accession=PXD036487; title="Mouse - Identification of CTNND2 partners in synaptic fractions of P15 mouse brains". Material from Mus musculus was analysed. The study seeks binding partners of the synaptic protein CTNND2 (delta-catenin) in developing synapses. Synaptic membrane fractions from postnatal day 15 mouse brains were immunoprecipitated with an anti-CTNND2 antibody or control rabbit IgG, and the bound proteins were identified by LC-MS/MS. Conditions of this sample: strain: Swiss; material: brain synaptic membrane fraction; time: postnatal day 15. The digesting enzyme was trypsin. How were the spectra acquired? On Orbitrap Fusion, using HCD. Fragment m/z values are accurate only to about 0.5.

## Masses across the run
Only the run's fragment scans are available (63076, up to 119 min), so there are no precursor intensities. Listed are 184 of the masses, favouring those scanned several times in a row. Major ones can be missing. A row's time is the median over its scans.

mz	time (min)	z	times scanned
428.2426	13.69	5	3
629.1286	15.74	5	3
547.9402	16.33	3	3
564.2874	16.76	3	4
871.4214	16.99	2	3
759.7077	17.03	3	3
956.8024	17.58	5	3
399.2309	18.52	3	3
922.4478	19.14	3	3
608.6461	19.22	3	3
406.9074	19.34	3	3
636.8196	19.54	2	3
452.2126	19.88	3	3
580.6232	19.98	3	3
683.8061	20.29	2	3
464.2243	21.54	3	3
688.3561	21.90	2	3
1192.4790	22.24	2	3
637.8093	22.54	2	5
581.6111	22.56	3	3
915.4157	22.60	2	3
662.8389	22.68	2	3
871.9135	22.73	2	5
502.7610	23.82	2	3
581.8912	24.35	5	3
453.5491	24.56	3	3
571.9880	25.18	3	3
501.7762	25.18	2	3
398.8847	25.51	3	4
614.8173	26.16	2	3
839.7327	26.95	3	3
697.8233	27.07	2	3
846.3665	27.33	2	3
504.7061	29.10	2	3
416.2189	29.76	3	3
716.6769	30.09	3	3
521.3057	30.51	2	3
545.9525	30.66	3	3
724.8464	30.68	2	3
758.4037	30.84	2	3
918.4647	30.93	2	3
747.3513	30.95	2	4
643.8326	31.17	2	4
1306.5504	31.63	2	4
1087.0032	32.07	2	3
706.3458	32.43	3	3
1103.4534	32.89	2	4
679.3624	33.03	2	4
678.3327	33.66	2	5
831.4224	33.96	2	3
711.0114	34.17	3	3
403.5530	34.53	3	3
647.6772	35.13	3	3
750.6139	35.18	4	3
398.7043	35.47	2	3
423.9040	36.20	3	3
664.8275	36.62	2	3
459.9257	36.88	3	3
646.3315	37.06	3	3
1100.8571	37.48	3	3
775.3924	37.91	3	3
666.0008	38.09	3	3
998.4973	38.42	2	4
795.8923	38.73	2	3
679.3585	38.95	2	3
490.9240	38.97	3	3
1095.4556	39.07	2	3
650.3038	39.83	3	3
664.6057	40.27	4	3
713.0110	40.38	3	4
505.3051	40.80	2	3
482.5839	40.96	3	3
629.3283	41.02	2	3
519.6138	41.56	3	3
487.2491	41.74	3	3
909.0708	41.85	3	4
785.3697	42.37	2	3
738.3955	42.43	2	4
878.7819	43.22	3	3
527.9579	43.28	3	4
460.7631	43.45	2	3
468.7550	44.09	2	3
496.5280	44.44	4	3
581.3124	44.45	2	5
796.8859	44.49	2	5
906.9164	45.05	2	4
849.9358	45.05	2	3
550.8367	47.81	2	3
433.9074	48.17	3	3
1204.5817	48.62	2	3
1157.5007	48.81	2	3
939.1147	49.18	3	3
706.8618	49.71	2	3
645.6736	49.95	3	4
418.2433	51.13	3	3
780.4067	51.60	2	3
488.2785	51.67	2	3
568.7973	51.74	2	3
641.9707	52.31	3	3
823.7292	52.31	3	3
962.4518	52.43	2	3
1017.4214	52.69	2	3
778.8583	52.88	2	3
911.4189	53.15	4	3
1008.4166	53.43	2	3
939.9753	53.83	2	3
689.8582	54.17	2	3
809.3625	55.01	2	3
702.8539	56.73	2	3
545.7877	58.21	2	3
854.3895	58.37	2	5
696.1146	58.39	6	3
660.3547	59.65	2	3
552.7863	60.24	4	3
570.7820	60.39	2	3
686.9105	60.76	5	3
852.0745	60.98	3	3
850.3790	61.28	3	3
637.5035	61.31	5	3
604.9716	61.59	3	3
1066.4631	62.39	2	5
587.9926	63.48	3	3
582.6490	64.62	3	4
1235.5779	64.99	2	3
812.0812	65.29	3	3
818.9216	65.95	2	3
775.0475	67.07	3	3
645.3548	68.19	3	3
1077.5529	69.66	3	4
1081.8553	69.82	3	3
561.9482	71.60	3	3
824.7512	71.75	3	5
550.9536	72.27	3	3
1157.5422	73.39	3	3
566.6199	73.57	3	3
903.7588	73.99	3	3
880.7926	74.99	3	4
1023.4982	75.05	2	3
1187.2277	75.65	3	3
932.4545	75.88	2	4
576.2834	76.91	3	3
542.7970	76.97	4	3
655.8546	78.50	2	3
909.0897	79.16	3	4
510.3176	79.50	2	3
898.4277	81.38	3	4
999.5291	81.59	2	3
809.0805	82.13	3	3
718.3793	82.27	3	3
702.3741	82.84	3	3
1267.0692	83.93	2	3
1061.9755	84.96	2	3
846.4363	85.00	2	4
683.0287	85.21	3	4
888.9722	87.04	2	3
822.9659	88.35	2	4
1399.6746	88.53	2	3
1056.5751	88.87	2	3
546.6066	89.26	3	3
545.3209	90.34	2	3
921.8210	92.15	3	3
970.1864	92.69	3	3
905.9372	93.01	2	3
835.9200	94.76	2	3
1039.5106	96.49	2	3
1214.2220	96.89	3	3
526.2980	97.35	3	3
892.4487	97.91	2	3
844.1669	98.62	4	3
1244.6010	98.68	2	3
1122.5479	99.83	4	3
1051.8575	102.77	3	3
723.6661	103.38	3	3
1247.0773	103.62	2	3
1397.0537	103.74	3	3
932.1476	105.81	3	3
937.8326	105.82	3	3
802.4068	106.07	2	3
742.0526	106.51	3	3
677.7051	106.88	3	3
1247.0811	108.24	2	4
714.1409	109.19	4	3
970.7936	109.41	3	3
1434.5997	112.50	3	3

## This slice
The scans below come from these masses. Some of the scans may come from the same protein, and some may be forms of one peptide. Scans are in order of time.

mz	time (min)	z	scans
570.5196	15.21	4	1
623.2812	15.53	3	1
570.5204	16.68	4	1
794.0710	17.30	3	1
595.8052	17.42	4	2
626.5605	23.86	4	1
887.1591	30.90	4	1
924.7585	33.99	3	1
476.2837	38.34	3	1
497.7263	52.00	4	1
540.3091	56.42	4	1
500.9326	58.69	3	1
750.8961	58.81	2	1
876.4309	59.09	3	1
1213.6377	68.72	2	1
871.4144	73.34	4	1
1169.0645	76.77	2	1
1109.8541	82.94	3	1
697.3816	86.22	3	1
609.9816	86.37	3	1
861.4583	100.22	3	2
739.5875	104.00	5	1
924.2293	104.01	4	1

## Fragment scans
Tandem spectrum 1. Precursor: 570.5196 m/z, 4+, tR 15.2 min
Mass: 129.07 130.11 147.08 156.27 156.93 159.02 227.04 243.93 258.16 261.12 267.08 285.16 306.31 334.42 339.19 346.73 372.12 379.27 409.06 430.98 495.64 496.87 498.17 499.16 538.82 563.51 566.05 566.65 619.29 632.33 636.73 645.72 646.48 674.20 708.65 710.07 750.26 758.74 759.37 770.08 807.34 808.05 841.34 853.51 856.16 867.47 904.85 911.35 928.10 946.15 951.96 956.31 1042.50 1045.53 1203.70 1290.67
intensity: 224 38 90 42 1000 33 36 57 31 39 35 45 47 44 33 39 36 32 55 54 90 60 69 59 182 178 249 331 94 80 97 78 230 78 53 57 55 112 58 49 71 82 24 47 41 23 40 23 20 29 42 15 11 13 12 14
What each peak is: 147.08 y1 +K; 1290.67 y12; 645.72 y12²⁺; 758.74 y14²⁺ +PE; 807.34 y15²⁺ +P; 538.82 y15³⁺; 856.16 y16²⁺ +P; 495.64 b10²⁺; 129.07 y1-H2O; 258.16 y2-H2O; 636.73 y12-H2O²⁺; 566.05 p-H2O⁴⁺
ID: SCSPPPPPPEPTSEGRDSGKEK, very likely, 90%

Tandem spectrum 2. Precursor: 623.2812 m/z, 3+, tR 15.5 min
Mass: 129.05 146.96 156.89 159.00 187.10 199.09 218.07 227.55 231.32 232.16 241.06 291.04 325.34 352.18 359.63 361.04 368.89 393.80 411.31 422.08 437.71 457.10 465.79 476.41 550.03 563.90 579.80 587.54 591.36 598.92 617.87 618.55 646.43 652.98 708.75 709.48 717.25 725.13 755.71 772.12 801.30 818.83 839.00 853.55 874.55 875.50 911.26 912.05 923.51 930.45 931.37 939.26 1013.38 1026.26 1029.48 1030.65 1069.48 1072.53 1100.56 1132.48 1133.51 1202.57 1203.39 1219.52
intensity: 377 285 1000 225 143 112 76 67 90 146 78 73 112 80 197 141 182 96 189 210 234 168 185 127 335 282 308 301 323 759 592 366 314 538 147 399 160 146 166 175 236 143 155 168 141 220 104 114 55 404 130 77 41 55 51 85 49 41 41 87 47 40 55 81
What each peak is: 232.16 y2 +GR; 801.30 y7; 930.45 y8 +E; 465.79 y8²⁺; 1029.48 y9 +V; 1132.48 y10 +C; 1219.52 y11 +S; 422.08 b4; 550.03 b5 +Q; 325.34 b6²⁺ +V; 818.83 b15²⁺; 156.89 y1-H2O; 352.18 y3-NH3; 291.04 b3-H2O; 411.31 b8-H2O²⁺; 368.89 y3 or b7²⁺; 931.37 y8 iso1; 1133.51 y10 iso1
ID: HGNIQVSCVECSNQHGR, near certain, 99%

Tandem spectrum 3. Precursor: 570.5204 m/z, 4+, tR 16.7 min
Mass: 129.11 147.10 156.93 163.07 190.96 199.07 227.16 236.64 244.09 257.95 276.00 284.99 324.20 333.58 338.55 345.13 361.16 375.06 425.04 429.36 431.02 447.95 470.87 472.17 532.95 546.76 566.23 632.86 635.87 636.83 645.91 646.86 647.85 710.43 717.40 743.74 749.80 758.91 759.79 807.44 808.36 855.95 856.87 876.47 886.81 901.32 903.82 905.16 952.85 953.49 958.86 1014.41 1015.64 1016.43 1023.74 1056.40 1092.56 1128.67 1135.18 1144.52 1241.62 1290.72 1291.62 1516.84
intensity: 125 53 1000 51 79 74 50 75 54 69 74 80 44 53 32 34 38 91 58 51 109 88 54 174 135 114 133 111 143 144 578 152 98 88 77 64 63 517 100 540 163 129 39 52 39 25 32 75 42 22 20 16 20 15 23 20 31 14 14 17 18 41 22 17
Same precursor as scan 1. Shared peaks include that scan's y1, y12, y12²⁺, y14²⁺, y15²⁺ and y16²⁺.
What each peak is: 147.10 y1 +K; 276.00 y2 +E; 876.47 y8; 1092.56 y10 +SE; 546.76 y10²⁺; 1290.72 y12 +PT; 645.91 y12²⁺; 710.43 y13²⁺ +E; 1516.84 y14 +P; 758.91 y14²⁺; 807.44 y15²⁺ +P; 855.95 y16²⁺ +P; 952.85 y18²⁺ +PP; 635.87 y18³⁺; 190.96 b2 +SC; 375.06 b4 +SP; 472.17 b5 +P; 284.99 b6²⁺ +P; 129.11 y1-H2O; 257.95 y2-H2O; 636.83 y12-H2O²⁺; 749.80 y14-H2O²⁺; 163.07 a2; 431.02 y12³⁺ or b9²⁺; 566.23 p-H2O⁴⁺; 1291.62 y12 iso1
ID: SCSPPPPPPEPTSEGRDSGKEK, near certain, 99%

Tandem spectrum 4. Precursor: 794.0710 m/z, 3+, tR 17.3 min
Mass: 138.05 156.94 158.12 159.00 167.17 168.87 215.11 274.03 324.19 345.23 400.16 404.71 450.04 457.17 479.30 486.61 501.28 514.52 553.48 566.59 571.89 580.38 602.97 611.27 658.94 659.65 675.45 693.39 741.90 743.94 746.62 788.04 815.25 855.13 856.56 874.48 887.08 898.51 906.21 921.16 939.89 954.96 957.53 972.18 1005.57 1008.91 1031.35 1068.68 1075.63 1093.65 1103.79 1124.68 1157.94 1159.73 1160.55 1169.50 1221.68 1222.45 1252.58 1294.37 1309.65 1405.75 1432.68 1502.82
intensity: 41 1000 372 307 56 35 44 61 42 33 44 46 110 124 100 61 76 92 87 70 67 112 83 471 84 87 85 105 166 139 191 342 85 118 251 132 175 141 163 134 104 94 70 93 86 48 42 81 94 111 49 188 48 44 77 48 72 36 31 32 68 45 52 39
What each peak is: 898.51 y9; 450.04 y9²⁺; 514.52 y10²⁺ +E; 1124.68 y11 +P; 1221.68 y12 +P; 611.27 y12²⁺; 1405.75 y14 +PS; 746.62 b7; 874.48 b8 +K; 1159.73 b11 +TPS; 580.38 b11²⁺; 741.90 b14²⁺ +PPE; 855.13 b16²⁺ +PE; 501.28 b5-NH3; 856.56 b8-H2O; 957.53 b9-H2O; 788.04 p-H2O³⁺
ID: KTSNSVEKTPSPPEPEPAGTAQK, near certain, 99%

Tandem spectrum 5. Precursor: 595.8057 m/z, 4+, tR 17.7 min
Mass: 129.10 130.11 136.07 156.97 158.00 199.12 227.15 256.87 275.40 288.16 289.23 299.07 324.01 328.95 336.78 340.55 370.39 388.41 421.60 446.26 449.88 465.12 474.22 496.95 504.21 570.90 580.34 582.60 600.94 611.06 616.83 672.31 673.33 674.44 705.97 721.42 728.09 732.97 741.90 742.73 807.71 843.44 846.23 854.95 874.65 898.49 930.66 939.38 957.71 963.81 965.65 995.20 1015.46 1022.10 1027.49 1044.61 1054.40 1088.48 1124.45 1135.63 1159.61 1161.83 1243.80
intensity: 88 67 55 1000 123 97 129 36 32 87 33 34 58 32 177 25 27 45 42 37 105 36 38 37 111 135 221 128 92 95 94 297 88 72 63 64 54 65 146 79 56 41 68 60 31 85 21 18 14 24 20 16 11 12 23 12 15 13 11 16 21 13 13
Same neutral mass as scan 4, in a different charge state and at about the same time. Recurring here: that scan's b11, b11²⁺, b14²⁺, b16²⁺, y9, y9²⁺, y11 and y12²⁺.
What each peak is: 504.21 y5; 288.16 y6²⁺ +A; 672.31 y7 +P; 336.78 y7²⁺; 898.49 y9 +PE; 449.88 y9²⁺; 1027.49 y10 +E; 1124.45 y11 +P; 611.06 y12²⁺ +P; 1159.61 b11; 580.34 b11²⁺; 741.90 b14²⁺ +PPE; 854.95 b16²⁺ +PE; 129.10 y1-H2O; 299.07 b3-H2O; 732.97 b14-H2O²⁺; 673.33 y7 iso1
ID: KTSNSVEKTPSPPEPEPAGTAQK, very likely, 90%

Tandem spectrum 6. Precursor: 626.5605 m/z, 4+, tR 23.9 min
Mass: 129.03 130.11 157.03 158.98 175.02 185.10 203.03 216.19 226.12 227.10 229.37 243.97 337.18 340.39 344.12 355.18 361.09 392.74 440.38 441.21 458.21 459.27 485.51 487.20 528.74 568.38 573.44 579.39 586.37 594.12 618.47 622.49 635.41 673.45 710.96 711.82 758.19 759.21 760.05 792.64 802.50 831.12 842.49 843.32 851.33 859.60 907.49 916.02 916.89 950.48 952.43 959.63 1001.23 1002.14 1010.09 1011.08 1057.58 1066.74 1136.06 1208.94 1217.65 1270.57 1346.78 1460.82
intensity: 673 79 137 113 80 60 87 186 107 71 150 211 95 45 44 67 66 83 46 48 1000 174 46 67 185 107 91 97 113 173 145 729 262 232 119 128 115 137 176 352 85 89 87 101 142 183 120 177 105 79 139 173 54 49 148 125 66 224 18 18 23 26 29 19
What each peak is: 175.02 y1 +R; 361.09 y3 +VS; 458.21 y4 +P; 586.37 y5 +K; 673.45 y6 +S; 337.18 y6²⁺; 802.50 y7 +E; 579.39 y11²⁺; 859.60 y16²⁺; 573.44 y16³⁺; 952.43 y18²⁺ +SV; 1010.09 y19²⁺ +D; 1066.74 y20²⁺ +L; 792.64 y22³⁺ +DQ; 243.97 b2 +KD; 1217.65 b11; 1346.78 b12 +E; 1460.82 b13 +N; 759.21 b14²⁺ +G; 851.33 b16²⁺ +PS; 916.02 b17²⁺ +E; 959.63 b18²⁺ +S; 157.03 y1-H2O; 440.38 y4-H2O; 441.21 y4-NH3; 1057.58 y20-H2O²⁺; 226.12 b2-H2O; 355.18 b3-NH3; 842.49 b16-H2O²⁺; 950.48 b18-H2O²⁺; 216.19 a2; 568.38 y5-H2O or b16³⁺; 459.27 y4 iso1
ID: KDQLDSVSGRMENGPSESKPVSR, near certain, 99%

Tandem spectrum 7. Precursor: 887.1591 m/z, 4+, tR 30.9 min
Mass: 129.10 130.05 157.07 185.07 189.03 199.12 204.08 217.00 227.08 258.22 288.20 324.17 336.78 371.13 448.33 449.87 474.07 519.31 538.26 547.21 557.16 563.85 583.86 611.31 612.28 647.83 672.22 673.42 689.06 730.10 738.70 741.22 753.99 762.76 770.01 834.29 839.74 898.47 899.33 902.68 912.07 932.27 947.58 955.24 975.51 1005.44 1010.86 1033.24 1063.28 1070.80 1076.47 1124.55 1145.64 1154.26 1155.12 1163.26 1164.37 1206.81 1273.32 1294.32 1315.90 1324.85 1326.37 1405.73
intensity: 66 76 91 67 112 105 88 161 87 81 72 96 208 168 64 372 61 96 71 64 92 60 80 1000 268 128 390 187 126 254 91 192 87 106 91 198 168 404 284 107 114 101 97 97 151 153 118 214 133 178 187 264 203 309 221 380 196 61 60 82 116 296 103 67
What each peak is: 288.20 y6²⁺; 672.22 y7 +P; 336.78 y7²⁺; 898.47 y9 +PE; 449.87 y9²⁺; 1124.55 y11 +PE; 611.31 y12²⁺ +P; 1405.73 y14 +PS; 753.99 y15²⁺ +T; 932.27 y18²⁺ +VEK; 975.51 y19²⁺ +S; 1076.47 y21²⁺ +SN; 217.00 b2 +SE; 547.21 b5 +ESN; 1063.28 b10; 583.86 b11²⁺ +C; 1294.32 b12 +Q; 647.83 b12²⁺; 1070.80 b20²⁺; 1163.26 b22²⁺ +PS; 1324.85 b25²⁺ +PPE; 129.10 y1-H2O; 130.05 y1-NH3; 199.12 b2-H2O; 947.58 b18-H2O²⁺; 1154.26 b22-H2O²⁺; 189.03 a2; 673.42 y7 iso1; 899.33 y9 iso1
ID: SEESNVKDSSCQTSNSVEKTPSPPEPEPAGTAQK, very likely, 90%

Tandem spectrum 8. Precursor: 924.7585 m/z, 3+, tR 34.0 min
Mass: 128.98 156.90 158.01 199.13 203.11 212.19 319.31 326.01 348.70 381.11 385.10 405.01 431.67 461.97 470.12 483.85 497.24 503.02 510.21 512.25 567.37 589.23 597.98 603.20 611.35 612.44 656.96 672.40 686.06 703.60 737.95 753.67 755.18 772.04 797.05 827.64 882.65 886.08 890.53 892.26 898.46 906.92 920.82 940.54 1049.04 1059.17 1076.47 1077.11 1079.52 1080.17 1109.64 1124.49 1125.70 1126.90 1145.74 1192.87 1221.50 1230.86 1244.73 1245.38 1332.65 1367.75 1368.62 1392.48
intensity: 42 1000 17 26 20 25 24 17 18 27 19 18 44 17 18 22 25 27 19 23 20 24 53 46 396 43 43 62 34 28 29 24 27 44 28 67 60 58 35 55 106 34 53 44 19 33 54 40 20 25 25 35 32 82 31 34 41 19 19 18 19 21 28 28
Compared with scan 7, this peptide measures about 773.35 Da lighter. Recurring here: scan 7's y7, y9, y11 and y12²⁺.
What each peak is: 672.40 y7; 898.46 y9 +PE; 1124.49 y11 +PE; 1221.50 y12 +P; 611.35 y12²⁺; 703.60 y14²⁺ +PS; 882.65 y17²⁺ +EKT; 1126.90 y22²⁺; 203.11 b2 +DS; 892.26 b9-H2O
ID: DSSCQTSNSVEKTPSPPEPEPAGTAQK, very likely, 90%

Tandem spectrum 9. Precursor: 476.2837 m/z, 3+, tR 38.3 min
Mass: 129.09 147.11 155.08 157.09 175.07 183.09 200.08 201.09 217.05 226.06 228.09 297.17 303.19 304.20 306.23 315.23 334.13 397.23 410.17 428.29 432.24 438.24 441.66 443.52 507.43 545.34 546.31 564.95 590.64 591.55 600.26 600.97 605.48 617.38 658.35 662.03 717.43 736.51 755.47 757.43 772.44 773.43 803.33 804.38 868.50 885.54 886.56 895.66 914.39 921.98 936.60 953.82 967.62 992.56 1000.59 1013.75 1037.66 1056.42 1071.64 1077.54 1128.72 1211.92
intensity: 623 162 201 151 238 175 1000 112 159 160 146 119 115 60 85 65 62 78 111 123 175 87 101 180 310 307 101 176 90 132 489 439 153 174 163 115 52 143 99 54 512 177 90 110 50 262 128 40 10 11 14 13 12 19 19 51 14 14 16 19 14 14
What each peak is: 147.11 y1 +K; 303.19 y2 +R; 432.24 y3 +E; 545.34 y4 +I; 658.35 y5 +L; 772.44 y6 +N; 885.54 y7 +I; 443.52 y7²⁺; 1013.75 y8 +K; 507.43 y8²⁺; 1128.72 y9 +D; 564.95 y9²⁺; 600.26 y10²⁺ +A; 438.24 y11³⁺ +I; 228.09 b2 +NI; 441.66 b8²⁺; 129.09 y1-H2O; 755.47 y6-NH3; 868.50 y7-NH3; 591.55 y10-H2O²⁺; 397.23 b4-NH3; 200.08 a2; 546.31 y4 iso1; 773.43 y6 iso1; 886.56 y7 iso1
ID: NIADKINLIERK, near certain, 99%

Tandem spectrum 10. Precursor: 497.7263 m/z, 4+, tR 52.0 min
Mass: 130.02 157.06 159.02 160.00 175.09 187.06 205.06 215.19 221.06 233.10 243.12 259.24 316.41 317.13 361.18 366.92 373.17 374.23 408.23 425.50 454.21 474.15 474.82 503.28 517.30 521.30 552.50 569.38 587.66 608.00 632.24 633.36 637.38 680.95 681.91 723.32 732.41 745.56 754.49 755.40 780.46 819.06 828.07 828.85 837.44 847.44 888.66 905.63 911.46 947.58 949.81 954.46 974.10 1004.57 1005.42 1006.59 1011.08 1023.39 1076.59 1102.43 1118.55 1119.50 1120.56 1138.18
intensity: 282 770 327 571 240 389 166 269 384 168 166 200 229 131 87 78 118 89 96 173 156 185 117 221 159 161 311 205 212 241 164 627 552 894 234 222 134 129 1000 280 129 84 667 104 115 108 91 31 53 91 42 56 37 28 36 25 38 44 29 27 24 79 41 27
What each peak is: 175.09 y1 +R; 361.18 y2 +W; 517.30 y3 +R; 259.24 y3²⁺; 632.24 y4 +D; 637.38 y9²⁺; 425.50 y9³⁺; 680.95 y10²⁺ +S; 754.49 y11²⁺ +F; 828.07 y12²⁺ +F; 552.50 y12³⁺; 233.10 b2 +MT; 157.06 y1-H2O; 1004.57 y7-H2O; 1005.42 y7-NH3; 1118.55 y8-H2O; 1119.50 y8-NH3; 745.56 y11-H2O²⁺; 819.06 y12-H2O²⁺; 215.19 b2-H2O; 474.82 b8-H2O²⁺; 205.06 a2; 159.02 imm(W); 1006.59 y7-NH3 iso1; 1120.56 y8-NH3 iso1
ID: MTTFFSHNFNEDRWR, near certain, 99%

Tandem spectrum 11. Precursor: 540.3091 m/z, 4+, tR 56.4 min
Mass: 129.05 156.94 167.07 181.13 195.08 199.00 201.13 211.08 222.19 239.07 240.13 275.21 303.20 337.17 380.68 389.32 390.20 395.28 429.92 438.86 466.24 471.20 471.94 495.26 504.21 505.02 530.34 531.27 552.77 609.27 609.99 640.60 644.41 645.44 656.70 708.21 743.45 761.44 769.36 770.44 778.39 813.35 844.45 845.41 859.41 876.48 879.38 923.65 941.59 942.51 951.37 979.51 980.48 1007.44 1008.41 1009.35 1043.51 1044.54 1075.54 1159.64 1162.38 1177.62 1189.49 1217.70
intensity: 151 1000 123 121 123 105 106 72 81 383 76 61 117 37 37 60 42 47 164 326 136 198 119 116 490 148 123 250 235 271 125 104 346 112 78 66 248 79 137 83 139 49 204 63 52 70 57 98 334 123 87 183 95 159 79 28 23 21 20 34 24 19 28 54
What each peak is: 303.20 y2 +RK; 531.27 y4 +LD; 644.41 y5 +L; 743.45 y6 +V; 844.45 y7 +T; 941.59 y8 +P; 471.20 y8²⁺; 239.07 b2 +TH; 395.28 b7²⁺; 876.48 b8 +S; 1007.44 b9 +M; 504.21 b9²⁺; 552.77 b10²⁺ +P; 1217.70 b11 +L; 609.27 b11²⁺; 708.21 b13²⁺ +PT; 129.05 y1-H2O; 859.41 b8-NH3; 211.08 a2; 761.44 a7; 438.86 b8²⁺ or b12³⁺; 495.26 b9-H2O²⁺ or y13³⁺; 645.44 y5 iso1; 845.41 y7 iso1; 942.51 y8 iso1; 1008.41 b9 iso1
ID: THPRPSISMPLPTVLLDRK, near certain, 99%

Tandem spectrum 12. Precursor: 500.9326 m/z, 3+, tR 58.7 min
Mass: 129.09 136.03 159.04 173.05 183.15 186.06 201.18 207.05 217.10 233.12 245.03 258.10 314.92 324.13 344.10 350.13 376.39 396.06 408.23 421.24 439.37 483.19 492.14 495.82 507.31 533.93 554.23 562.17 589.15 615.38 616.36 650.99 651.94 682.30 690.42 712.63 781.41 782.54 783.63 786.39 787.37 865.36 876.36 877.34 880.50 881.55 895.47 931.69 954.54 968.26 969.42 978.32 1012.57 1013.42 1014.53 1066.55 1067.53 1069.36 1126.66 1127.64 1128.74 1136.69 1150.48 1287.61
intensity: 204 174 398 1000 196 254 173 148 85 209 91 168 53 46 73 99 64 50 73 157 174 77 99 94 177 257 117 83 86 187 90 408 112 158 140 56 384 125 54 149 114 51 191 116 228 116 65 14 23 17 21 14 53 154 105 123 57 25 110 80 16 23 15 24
What each peak is: 439.37 y3 +YTR; 554.23 y4 +D; 682.30 y5 +K; 781.41 y6 +V; 880.50 y7 +V; 1066.55 y8 +W; 533.93 y8²⁺; 615.38 y9²⁺ +Y; 650.99 y10²⁺ +A; 201.18 b2 +SL; 258.10 y2-H2O; 421.24 y3-H2O; 183.15 b2-H2O; 173.05 a2; 136.03 imm(Y); 159.04 imm(W); 782.54 y6 iso1; 881.55 y7 iso1; 1067.53 y8 iso1
ID: SLAYWVVKDYTR, near certain, 99%

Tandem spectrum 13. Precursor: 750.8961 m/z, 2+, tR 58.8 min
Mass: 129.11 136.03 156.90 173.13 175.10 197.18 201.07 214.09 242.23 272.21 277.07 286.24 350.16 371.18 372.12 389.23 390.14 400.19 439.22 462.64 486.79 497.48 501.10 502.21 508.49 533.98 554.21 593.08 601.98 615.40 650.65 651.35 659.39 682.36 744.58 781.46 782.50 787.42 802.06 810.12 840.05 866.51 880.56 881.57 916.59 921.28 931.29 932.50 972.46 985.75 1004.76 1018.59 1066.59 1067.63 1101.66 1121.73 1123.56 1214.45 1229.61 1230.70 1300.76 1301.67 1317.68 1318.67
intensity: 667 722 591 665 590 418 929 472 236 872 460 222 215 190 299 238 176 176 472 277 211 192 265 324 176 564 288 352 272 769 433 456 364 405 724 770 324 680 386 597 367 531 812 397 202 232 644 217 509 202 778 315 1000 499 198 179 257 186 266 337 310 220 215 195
The same neutral mass as scan 12, at another charge and at about the same time. Shared peaks include scan 12's y3, y4, y5, y6, y7, y8, y8²⁺ and y9²⁺.
What each peak is: 175.10 y1 +R; 439.22 y3 +YT; 554.21 y4 +D; 682.36 y5 +K; 781.46 y6 +V; 880.56 y7 +V; 1066.59 y8 +W; 533.98 y8²⁺; 1229.61 y9 +Y; 615.40 y9²⁺; 1300.76 y10 +A; 201.07 b2 +SL; 272.21 b3 +A; 173.13 a2; 136.03 imm(Y); 782.50 y6 iso1; 881.57 y7 iso1; 1067.63 y8 iso1; 1301.67 y10 iso1
ID: SLAYWVVKDYTR, near certain, 99%

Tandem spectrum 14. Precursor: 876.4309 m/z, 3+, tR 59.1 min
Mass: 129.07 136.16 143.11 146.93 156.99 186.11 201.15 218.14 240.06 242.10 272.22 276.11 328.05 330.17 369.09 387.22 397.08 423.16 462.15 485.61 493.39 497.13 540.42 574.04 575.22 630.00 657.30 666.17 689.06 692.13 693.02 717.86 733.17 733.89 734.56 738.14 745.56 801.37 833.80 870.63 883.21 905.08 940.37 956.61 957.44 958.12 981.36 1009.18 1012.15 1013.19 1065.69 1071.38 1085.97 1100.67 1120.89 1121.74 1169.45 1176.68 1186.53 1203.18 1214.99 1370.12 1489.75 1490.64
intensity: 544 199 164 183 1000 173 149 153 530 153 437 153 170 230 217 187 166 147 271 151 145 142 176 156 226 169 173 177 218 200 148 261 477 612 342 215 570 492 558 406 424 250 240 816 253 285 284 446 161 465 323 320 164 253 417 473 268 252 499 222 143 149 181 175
What each peak is: 146.93 y1 +K; 276.11 y2 +E; 801.37 y7; 1489.75 y13; 745.56 y13²⁺; 883.21 y15²⁺ +FQ; 956.61 y16²⁺ +F; 1013.19 y17²⁺ +I; 833.80 y21³⁺; 387.22 b3 +EKE; 129.07 y1-H2O; 240.06 b2-H2O; 369.09 b3-H2O; 905.08 b15-H2O²⁺; 575.22 a5; 1120.89 y19²⁺ or y9; 1176.68 b20²⁺ or y20-H2O²⁺; 870.63 p-H2O³⁺; 136.16 imm(Y); 1490.64 y13 iso1
ID: EKESEIFFQPSQGYRPPPFSEK, very likely, 90%

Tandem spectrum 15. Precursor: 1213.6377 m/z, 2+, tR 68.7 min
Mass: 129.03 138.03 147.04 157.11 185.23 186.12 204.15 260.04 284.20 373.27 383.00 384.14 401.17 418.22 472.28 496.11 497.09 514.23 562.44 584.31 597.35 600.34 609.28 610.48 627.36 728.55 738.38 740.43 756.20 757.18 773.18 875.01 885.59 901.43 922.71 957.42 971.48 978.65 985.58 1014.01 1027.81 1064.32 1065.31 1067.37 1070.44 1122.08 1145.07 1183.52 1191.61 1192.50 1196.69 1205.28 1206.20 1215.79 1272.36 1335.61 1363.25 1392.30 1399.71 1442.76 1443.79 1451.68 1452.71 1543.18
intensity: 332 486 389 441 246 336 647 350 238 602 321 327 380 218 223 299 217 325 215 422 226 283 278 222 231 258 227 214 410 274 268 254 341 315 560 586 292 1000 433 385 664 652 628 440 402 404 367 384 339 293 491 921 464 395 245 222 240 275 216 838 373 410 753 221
What each peak is: 147.04 y1 +K; 260.04 y2 +I; 373.27 y3 +I; 472.28 y4 +V; 600.34 y5 +Q; 728.55 y6 +Q; 1014.01 y17²⁺; 1064.32 y18²⁺ +T; 185.23 b2 +AL; 401.17 b4 +DT; 514.23 b5 +L; 627.36 b6 +L; 756.20 b7 +E; 985.58 b9 +QT; 129.03 y1-H2O; 496.11 b5-H2O; 609.28 b6-H2O; 738.38 b7-H2O; 157.11 a2; 957.42 y16²⁺ or a9
ID: ALDTLLEQTPKEDDEQQVIIK, near certain, 99%

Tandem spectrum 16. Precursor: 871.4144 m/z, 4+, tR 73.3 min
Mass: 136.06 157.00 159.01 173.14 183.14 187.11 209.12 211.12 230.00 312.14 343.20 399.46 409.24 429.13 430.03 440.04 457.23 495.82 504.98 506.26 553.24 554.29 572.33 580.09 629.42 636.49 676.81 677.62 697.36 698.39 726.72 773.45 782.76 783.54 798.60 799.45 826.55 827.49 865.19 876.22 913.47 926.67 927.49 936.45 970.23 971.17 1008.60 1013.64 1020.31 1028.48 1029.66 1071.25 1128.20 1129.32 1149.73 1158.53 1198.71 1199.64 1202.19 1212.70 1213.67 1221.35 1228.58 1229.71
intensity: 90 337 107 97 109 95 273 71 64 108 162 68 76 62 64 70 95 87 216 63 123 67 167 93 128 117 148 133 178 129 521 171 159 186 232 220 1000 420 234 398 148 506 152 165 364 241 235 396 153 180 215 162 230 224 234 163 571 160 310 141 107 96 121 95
What each peak is: 773.45 y7; 676.81 y13²⁺; 726.72 y14²⁺ +V; 826.55 y16²⁺ +SI; 876.22 y17²⁺ +V; 926.67 y18²⁺ +T; 970.23 y19²⁺ +S; 1013.64 y20²⁺ +S; 1128.20 y22²⁺ +DN; 343.20 b2 +RW; 440.04 b3 +P; 553.24 b4 +L; 798.60 b6 +MN; 913.47 b7 +D; 457.23 b7²⁺; 1228.58 b10 +EGE; 157.00 y1-H2O; 1221.35 y24²⁺ or b22²⁺; 136.06 imm(Y); 159.01 imm(W); 1229.71 b10 iso1
ID: RWPLMNDEGEDNSSTVSIVGRPVAVSCSYTGR, near certain, 99%

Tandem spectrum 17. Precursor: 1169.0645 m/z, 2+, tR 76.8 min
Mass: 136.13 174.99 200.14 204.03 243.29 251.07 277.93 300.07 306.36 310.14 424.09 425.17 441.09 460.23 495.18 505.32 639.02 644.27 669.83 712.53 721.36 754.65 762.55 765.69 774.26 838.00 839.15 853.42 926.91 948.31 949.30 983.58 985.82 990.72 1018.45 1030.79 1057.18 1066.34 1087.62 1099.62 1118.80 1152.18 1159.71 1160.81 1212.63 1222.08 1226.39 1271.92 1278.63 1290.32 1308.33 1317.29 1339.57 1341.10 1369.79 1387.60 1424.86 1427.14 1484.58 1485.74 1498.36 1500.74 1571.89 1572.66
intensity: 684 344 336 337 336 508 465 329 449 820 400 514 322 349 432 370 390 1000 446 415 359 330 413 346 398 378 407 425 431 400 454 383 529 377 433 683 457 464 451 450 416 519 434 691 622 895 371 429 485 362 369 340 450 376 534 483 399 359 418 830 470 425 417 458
What each peak is: 310.14 y2 +YK; 425.17 y3 +D; 983.58 y8; 1369.79 y12; 1484.58 y13 +D; 949.30 y17²⁺; 1030.79 y18²⁺ +Y; 277.93 b2 +NY; 441.09 b3 +Y; 853.42 b7; 424.09 b3-NH3; 136.13 imm(Y)
ID: NYYSLVLDSALDRETTADYK, very likely, 90%

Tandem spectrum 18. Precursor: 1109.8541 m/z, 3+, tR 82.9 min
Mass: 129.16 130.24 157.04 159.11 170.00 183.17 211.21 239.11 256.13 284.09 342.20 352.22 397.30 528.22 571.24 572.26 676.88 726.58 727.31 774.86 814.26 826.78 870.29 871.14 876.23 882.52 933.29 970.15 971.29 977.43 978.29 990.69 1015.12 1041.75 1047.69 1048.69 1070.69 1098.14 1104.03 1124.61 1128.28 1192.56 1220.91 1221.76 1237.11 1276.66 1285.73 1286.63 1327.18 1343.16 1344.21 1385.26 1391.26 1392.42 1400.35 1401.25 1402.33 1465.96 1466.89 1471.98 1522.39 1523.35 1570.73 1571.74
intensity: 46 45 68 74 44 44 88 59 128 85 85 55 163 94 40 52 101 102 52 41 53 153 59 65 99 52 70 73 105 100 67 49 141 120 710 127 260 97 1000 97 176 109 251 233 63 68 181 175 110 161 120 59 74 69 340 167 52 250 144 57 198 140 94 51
What each peak is: 676.88 y13²⁺; 726.58 y14²⁺ +V; 826.78 y16²⁺ +SI; 876.23 y17²⁺ +V; 970.15 y19²⁺ +ST; 1070.69 y21²⁺ +NS; 1128.28 y22²⁺ +D; 1220.91 y24²⁺ +GE; 1285.73 y25²⁺ +E; 1343.16 y26²⁺ +D; 1400.35 y27²⁺ +N; 1465.96 y28²⁺ +M; 1522.39 y29²⁺ +L; 1570.73 y30²⁺ +P; 1047.69 y30³⁺; 284.09 b2 +WP; 397.30 b3 +L; 528.22 b4 +M; 157.04 y1-H2O; 1276.66 y25-H2O²⁺; 1391.26 y27-H2O²⁺; 256.13 a2; 1192.56 b22²⁺ or y23²⁺
ID: WPLMNDEGEDNSSTVSIVGRPVAVSCSYTGR at M+1, near certain, 98%

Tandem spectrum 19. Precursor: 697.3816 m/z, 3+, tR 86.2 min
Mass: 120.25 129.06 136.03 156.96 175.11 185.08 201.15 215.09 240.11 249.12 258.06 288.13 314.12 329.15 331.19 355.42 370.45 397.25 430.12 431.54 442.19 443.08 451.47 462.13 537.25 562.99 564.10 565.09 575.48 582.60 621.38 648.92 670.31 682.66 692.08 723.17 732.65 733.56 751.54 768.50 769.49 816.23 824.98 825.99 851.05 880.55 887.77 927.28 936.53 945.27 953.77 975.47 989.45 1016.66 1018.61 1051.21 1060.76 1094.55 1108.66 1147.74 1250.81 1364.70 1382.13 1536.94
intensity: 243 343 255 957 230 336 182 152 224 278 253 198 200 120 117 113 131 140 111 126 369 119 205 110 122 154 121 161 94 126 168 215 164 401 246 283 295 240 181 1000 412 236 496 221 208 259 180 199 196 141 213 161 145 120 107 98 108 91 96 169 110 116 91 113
What each peak is: 175.11 y1 +R; 975.47 y8; 1147.74 y10 +AT; 1250.81 y11 +C; 682.66 y12²⁺ +L; 768.50 y14²⁺ +AT; 953.77 y17²⁺ +EQI; 989.45 y18²⁺ +A; 185.08 b2 +LA; 314.12 b3 +E; 537.25 b5-H2O; 156.96 a2 or y1-H2O; 442.19 y4 or b4; 824.98 y15²⁺ or b15²⁺; 136.03 imm(Y)
ID: LAEQIATLCATLKEYPAVR, near certain, 99%

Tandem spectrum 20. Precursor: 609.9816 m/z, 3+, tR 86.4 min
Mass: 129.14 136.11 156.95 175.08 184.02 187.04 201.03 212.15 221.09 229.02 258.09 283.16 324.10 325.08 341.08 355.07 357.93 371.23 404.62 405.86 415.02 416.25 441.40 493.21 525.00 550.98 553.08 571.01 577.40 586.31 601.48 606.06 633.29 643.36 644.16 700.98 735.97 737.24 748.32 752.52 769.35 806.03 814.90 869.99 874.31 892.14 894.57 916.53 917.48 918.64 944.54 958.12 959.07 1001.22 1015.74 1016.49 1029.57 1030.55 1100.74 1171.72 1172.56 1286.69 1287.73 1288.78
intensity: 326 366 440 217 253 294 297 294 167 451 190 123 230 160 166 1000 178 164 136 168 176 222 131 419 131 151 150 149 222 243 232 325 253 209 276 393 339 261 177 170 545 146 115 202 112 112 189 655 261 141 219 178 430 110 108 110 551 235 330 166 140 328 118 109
What each peak is: 493.21 y4; 769.35 y6 +YL; 916.53 y7 +F; 1029.57 y8 +L; 1100.74 y9 +A; 550.98 y9²⁺; 1171.72 y10 +A; 586.31 y10²⁺; 1286.69 y11 +D; 644.16 y11²⁺; 735.97 y13²⁺ +AL; 229.02 b2 +NN; 129.14 y1-H2O; 577.40 y10-H2O²⁺; 341.08 b3-NH3; 201.03 a2; 136.11 imm(Y); 917.48 y7 iso1; 1030.55 y8 iso1; 1172.56 y10 iso1; 1287.73 y11 iso1
ID: NNEALDAALFYLSMKK, near certain, 99%

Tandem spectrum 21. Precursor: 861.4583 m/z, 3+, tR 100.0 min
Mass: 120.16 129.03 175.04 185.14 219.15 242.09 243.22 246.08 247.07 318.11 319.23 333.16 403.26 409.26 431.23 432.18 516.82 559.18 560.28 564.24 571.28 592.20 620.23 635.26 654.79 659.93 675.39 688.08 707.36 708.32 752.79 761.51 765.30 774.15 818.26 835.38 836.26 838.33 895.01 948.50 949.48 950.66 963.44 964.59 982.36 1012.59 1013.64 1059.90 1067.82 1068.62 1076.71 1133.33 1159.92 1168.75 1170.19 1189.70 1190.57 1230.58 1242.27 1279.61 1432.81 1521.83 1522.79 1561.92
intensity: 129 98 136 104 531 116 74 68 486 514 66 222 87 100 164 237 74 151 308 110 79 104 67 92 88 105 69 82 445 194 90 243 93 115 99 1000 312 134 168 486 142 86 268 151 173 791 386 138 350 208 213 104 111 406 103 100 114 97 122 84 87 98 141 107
What each peak is: 175.04 y1 +R; 246.08 y2 +A; 333.16 y3 +S; 432.18 y4 +V; 560.28 y5 +Q; 707.36 y6 +F; 835.38 y7 +Q; 948.50 y8 +L; 1190.57 y10 +EL; 1432.81 y12 +EL; 1561.92 y13 +E; 1012.59 y17²⁺; 675.39 y17³⁺; 1076.71 y18²⁺ +Q; 1133.33 y19²⁺ +L; 1168.75 y20²⁺ +A; 1242.27 y21²⁺ +F; 247.07 b2 +VF; 318.11 b3 +A; 431.23 b4 +L; 559.18 b5 +Q; 1279.61 b11; 1521.83 b13 +LE; 761.51 b13²⁺; 219.15 a2; 403.26 a4; 752.79 b13-NH3²⁺ or b13-H2O²⁺; 818.26 b14²⁺ or y7-NH3; 120.16 imm(F); 708.32 y6 iso1; 836.26 y7 iso1; 949.48 y8 iso1
ID: VFALQPLDHEELELLQFQVSAR, near certain, 99%

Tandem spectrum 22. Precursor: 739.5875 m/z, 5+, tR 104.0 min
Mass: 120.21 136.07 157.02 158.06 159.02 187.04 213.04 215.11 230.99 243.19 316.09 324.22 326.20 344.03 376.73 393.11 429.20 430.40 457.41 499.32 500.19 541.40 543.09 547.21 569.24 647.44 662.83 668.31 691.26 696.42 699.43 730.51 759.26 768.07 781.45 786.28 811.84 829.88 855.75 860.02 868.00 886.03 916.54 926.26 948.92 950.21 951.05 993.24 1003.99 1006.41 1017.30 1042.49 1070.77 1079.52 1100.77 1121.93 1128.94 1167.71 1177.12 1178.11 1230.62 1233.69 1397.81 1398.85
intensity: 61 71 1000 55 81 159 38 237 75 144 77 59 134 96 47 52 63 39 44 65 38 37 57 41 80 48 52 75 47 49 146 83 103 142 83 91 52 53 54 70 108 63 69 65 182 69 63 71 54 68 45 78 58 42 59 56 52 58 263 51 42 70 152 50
What each peak is: 569.24 y4; 668.31 y5 +V; 781.45 y6 +L; 1397.81 y12; 699.43 y12²⁺; 768.07 y13²⁺ +H; 948.92 y16²⁺ +FTI; 1070.77 y18²⁺ +ML; 1233.69 y21²⁺ +NPD; 243.19 b2 +IE; 344.03 b3 +T; 457.41 b4 +L; 326.20 b3-H2O; 215.11 a2; 316.09 a3; 120.21 imm(F); 159.02 imm(W); 1398.85 y12 iso1
ID: IETLLTEWNKNPDMLFTIHPVDGTFLVWHVK, very likely, 90%

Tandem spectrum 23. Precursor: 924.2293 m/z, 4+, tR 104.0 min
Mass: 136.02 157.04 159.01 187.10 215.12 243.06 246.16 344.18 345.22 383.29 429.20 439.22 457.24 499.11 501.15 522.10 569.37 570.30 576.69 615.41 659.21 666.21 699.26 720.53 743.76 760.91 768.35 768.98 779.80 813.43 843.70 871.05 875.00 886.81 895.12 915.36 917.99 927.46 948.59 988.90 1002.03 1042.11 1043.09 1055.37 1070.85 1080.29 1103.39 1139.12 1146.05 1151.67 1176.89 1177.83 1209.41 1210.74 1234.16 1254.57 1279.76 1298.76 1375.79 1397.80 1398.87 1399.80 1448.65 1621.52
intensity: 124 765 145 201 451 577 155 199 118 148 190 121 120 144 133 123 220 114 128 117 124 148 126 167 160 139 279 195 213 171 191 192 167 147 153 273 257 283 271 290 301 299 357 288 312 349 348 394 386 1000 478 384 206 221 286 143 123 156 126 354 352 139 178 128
Same neutral mass as scan 22, at another charge and at about the same time. The peaks in common include scan 22's b2, b3, b4, y4, y12, y16²⁺ and y18²⁺.
What each peak is: 246.16 y2 +VK; 383.29 y3 +H; 569.37 y4 +W; 1397.80 y12; 875.00 y15²⁺ +TIH; 948.59 y16²⁺ +F; 1070.85 y18²⁺ +ML; 1176.89 y20²⁺ +PD; 1151.67 y29³⁺; 243.06 b2 +IE; 344.18 b3 +T; 457.24 b4 +L; 720.53 b12²⁺; 843.70 b14²⁺ +DM; 439.22 b4-H2O; 1210.74 b10-H2O; 215.12 a2; 429.20 a4; 1080.29 y27³⁺ or b18²⁺; 159.01 imm(W); 1398.87 y12 iso1
ID: IETLLTEWNKNPDMLFTIHPVDGTFLVWHVK, near certain, 99%

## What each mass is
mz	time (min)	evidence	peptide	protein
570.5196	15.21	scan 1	SCSPPPPPPEPTSEGRDSGKEK	Bcas1
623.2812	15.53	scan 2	HGNIQVSCVECSNQHGR	Dmxl2
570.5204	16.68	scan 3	SCSPPPPPPEPTSEGRDSGKEK	Bcas1
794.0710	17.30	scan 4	KTSNSVEKTPSPPEPEPAGTAQK	a variant or close relative of Bcas1
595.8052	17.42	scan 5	KTSNSVEKTPSPPEPEPAGTAQK	a variant or close relative of Bcas1
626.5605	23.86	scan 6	KDQLDSVSGRMENGPSESKPVSR	Dmxl2
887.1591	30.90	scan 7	SEESNVKDSSCQTSNSVEKTPSPPEPEPAGTAQK	Bcas1
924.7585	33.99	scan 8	DSSCQTSNSVEKTPSPPEPEPAGTAQK	Bcas1
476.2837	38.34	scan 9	NIADKINLIERK	Dmxl2
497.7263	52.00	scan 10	MTTFFSHNFNEDRWR	Dmxl2
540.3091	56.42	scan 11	THPRPSISMPLPTVLLDRK	Dmxl2
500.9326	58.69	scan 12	SLAYWVVKDYTR	Dmxl2
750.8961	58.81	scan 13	SLAYWVVKDYTR	Dmxl2
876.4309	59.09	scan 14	EKESEIFFQPSQGYRPPPFSEK	Dmxl2
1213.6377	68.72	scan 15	ALDTLLEQTPKEDDEQQVIIK	Dmxl2
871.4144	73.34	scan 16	RWPLMNDEGEDNSSTVSIVGRPVAVSCSYTGR	Dmxl2
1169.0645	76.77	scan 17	NYYSLVLDSALDRETTADYK	Pcdha9 (or a close relative)
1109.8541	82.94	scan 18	WPLMNDEGEDNSSTVSIVGRPVAVSCSYTGR at M+1	Dmxl2
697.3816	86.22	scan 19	LAEQIATLCATLKEYPAVR	Stxbp1
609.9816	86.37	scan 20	NNEALDAALFYLSMKK	Dmxl2
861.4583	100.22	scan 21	VFALQPLDHEELELLQFQVSAR	Pcdha9 (or a close relative)
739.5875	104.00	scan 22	IETLLTEWNKNPDMLFTIHPVDGTFLVWHVK	Dmxl2
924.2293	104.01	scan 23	IETLLTEWNKNPDMLFTIHPVDGTFLVWHVK	Dmxl2

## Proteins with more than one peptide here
- Scans 1, 3, 4, 5, 7 and 8: 4 peptides of Breast carcinoma-amplified sequence 1 homolog (Bcas1, Q80YN3) or of its close relatives.
- Scans 2, 6, 9, 10, 11, 12, 13, 14, 15, 16, 18, 20, 22 and 23: 12 peptides of DmX-like protein 2 (Dmxl2, Q8BPN8). These scans cover residues 55-71, 476-525, 871-892, 1051-1082, 1659-1674, 1690-1704, 1798-1830, 1871-1882 and 1920-1942 of its 3032 residues.
- Scans 17 and 21: 2 peptides of Protocadherin alpha-9 (Pcdha9, Q91Y11). These scans cover residues 433-452 and 547-568 of its 979 residues. Each could also come from a close relative.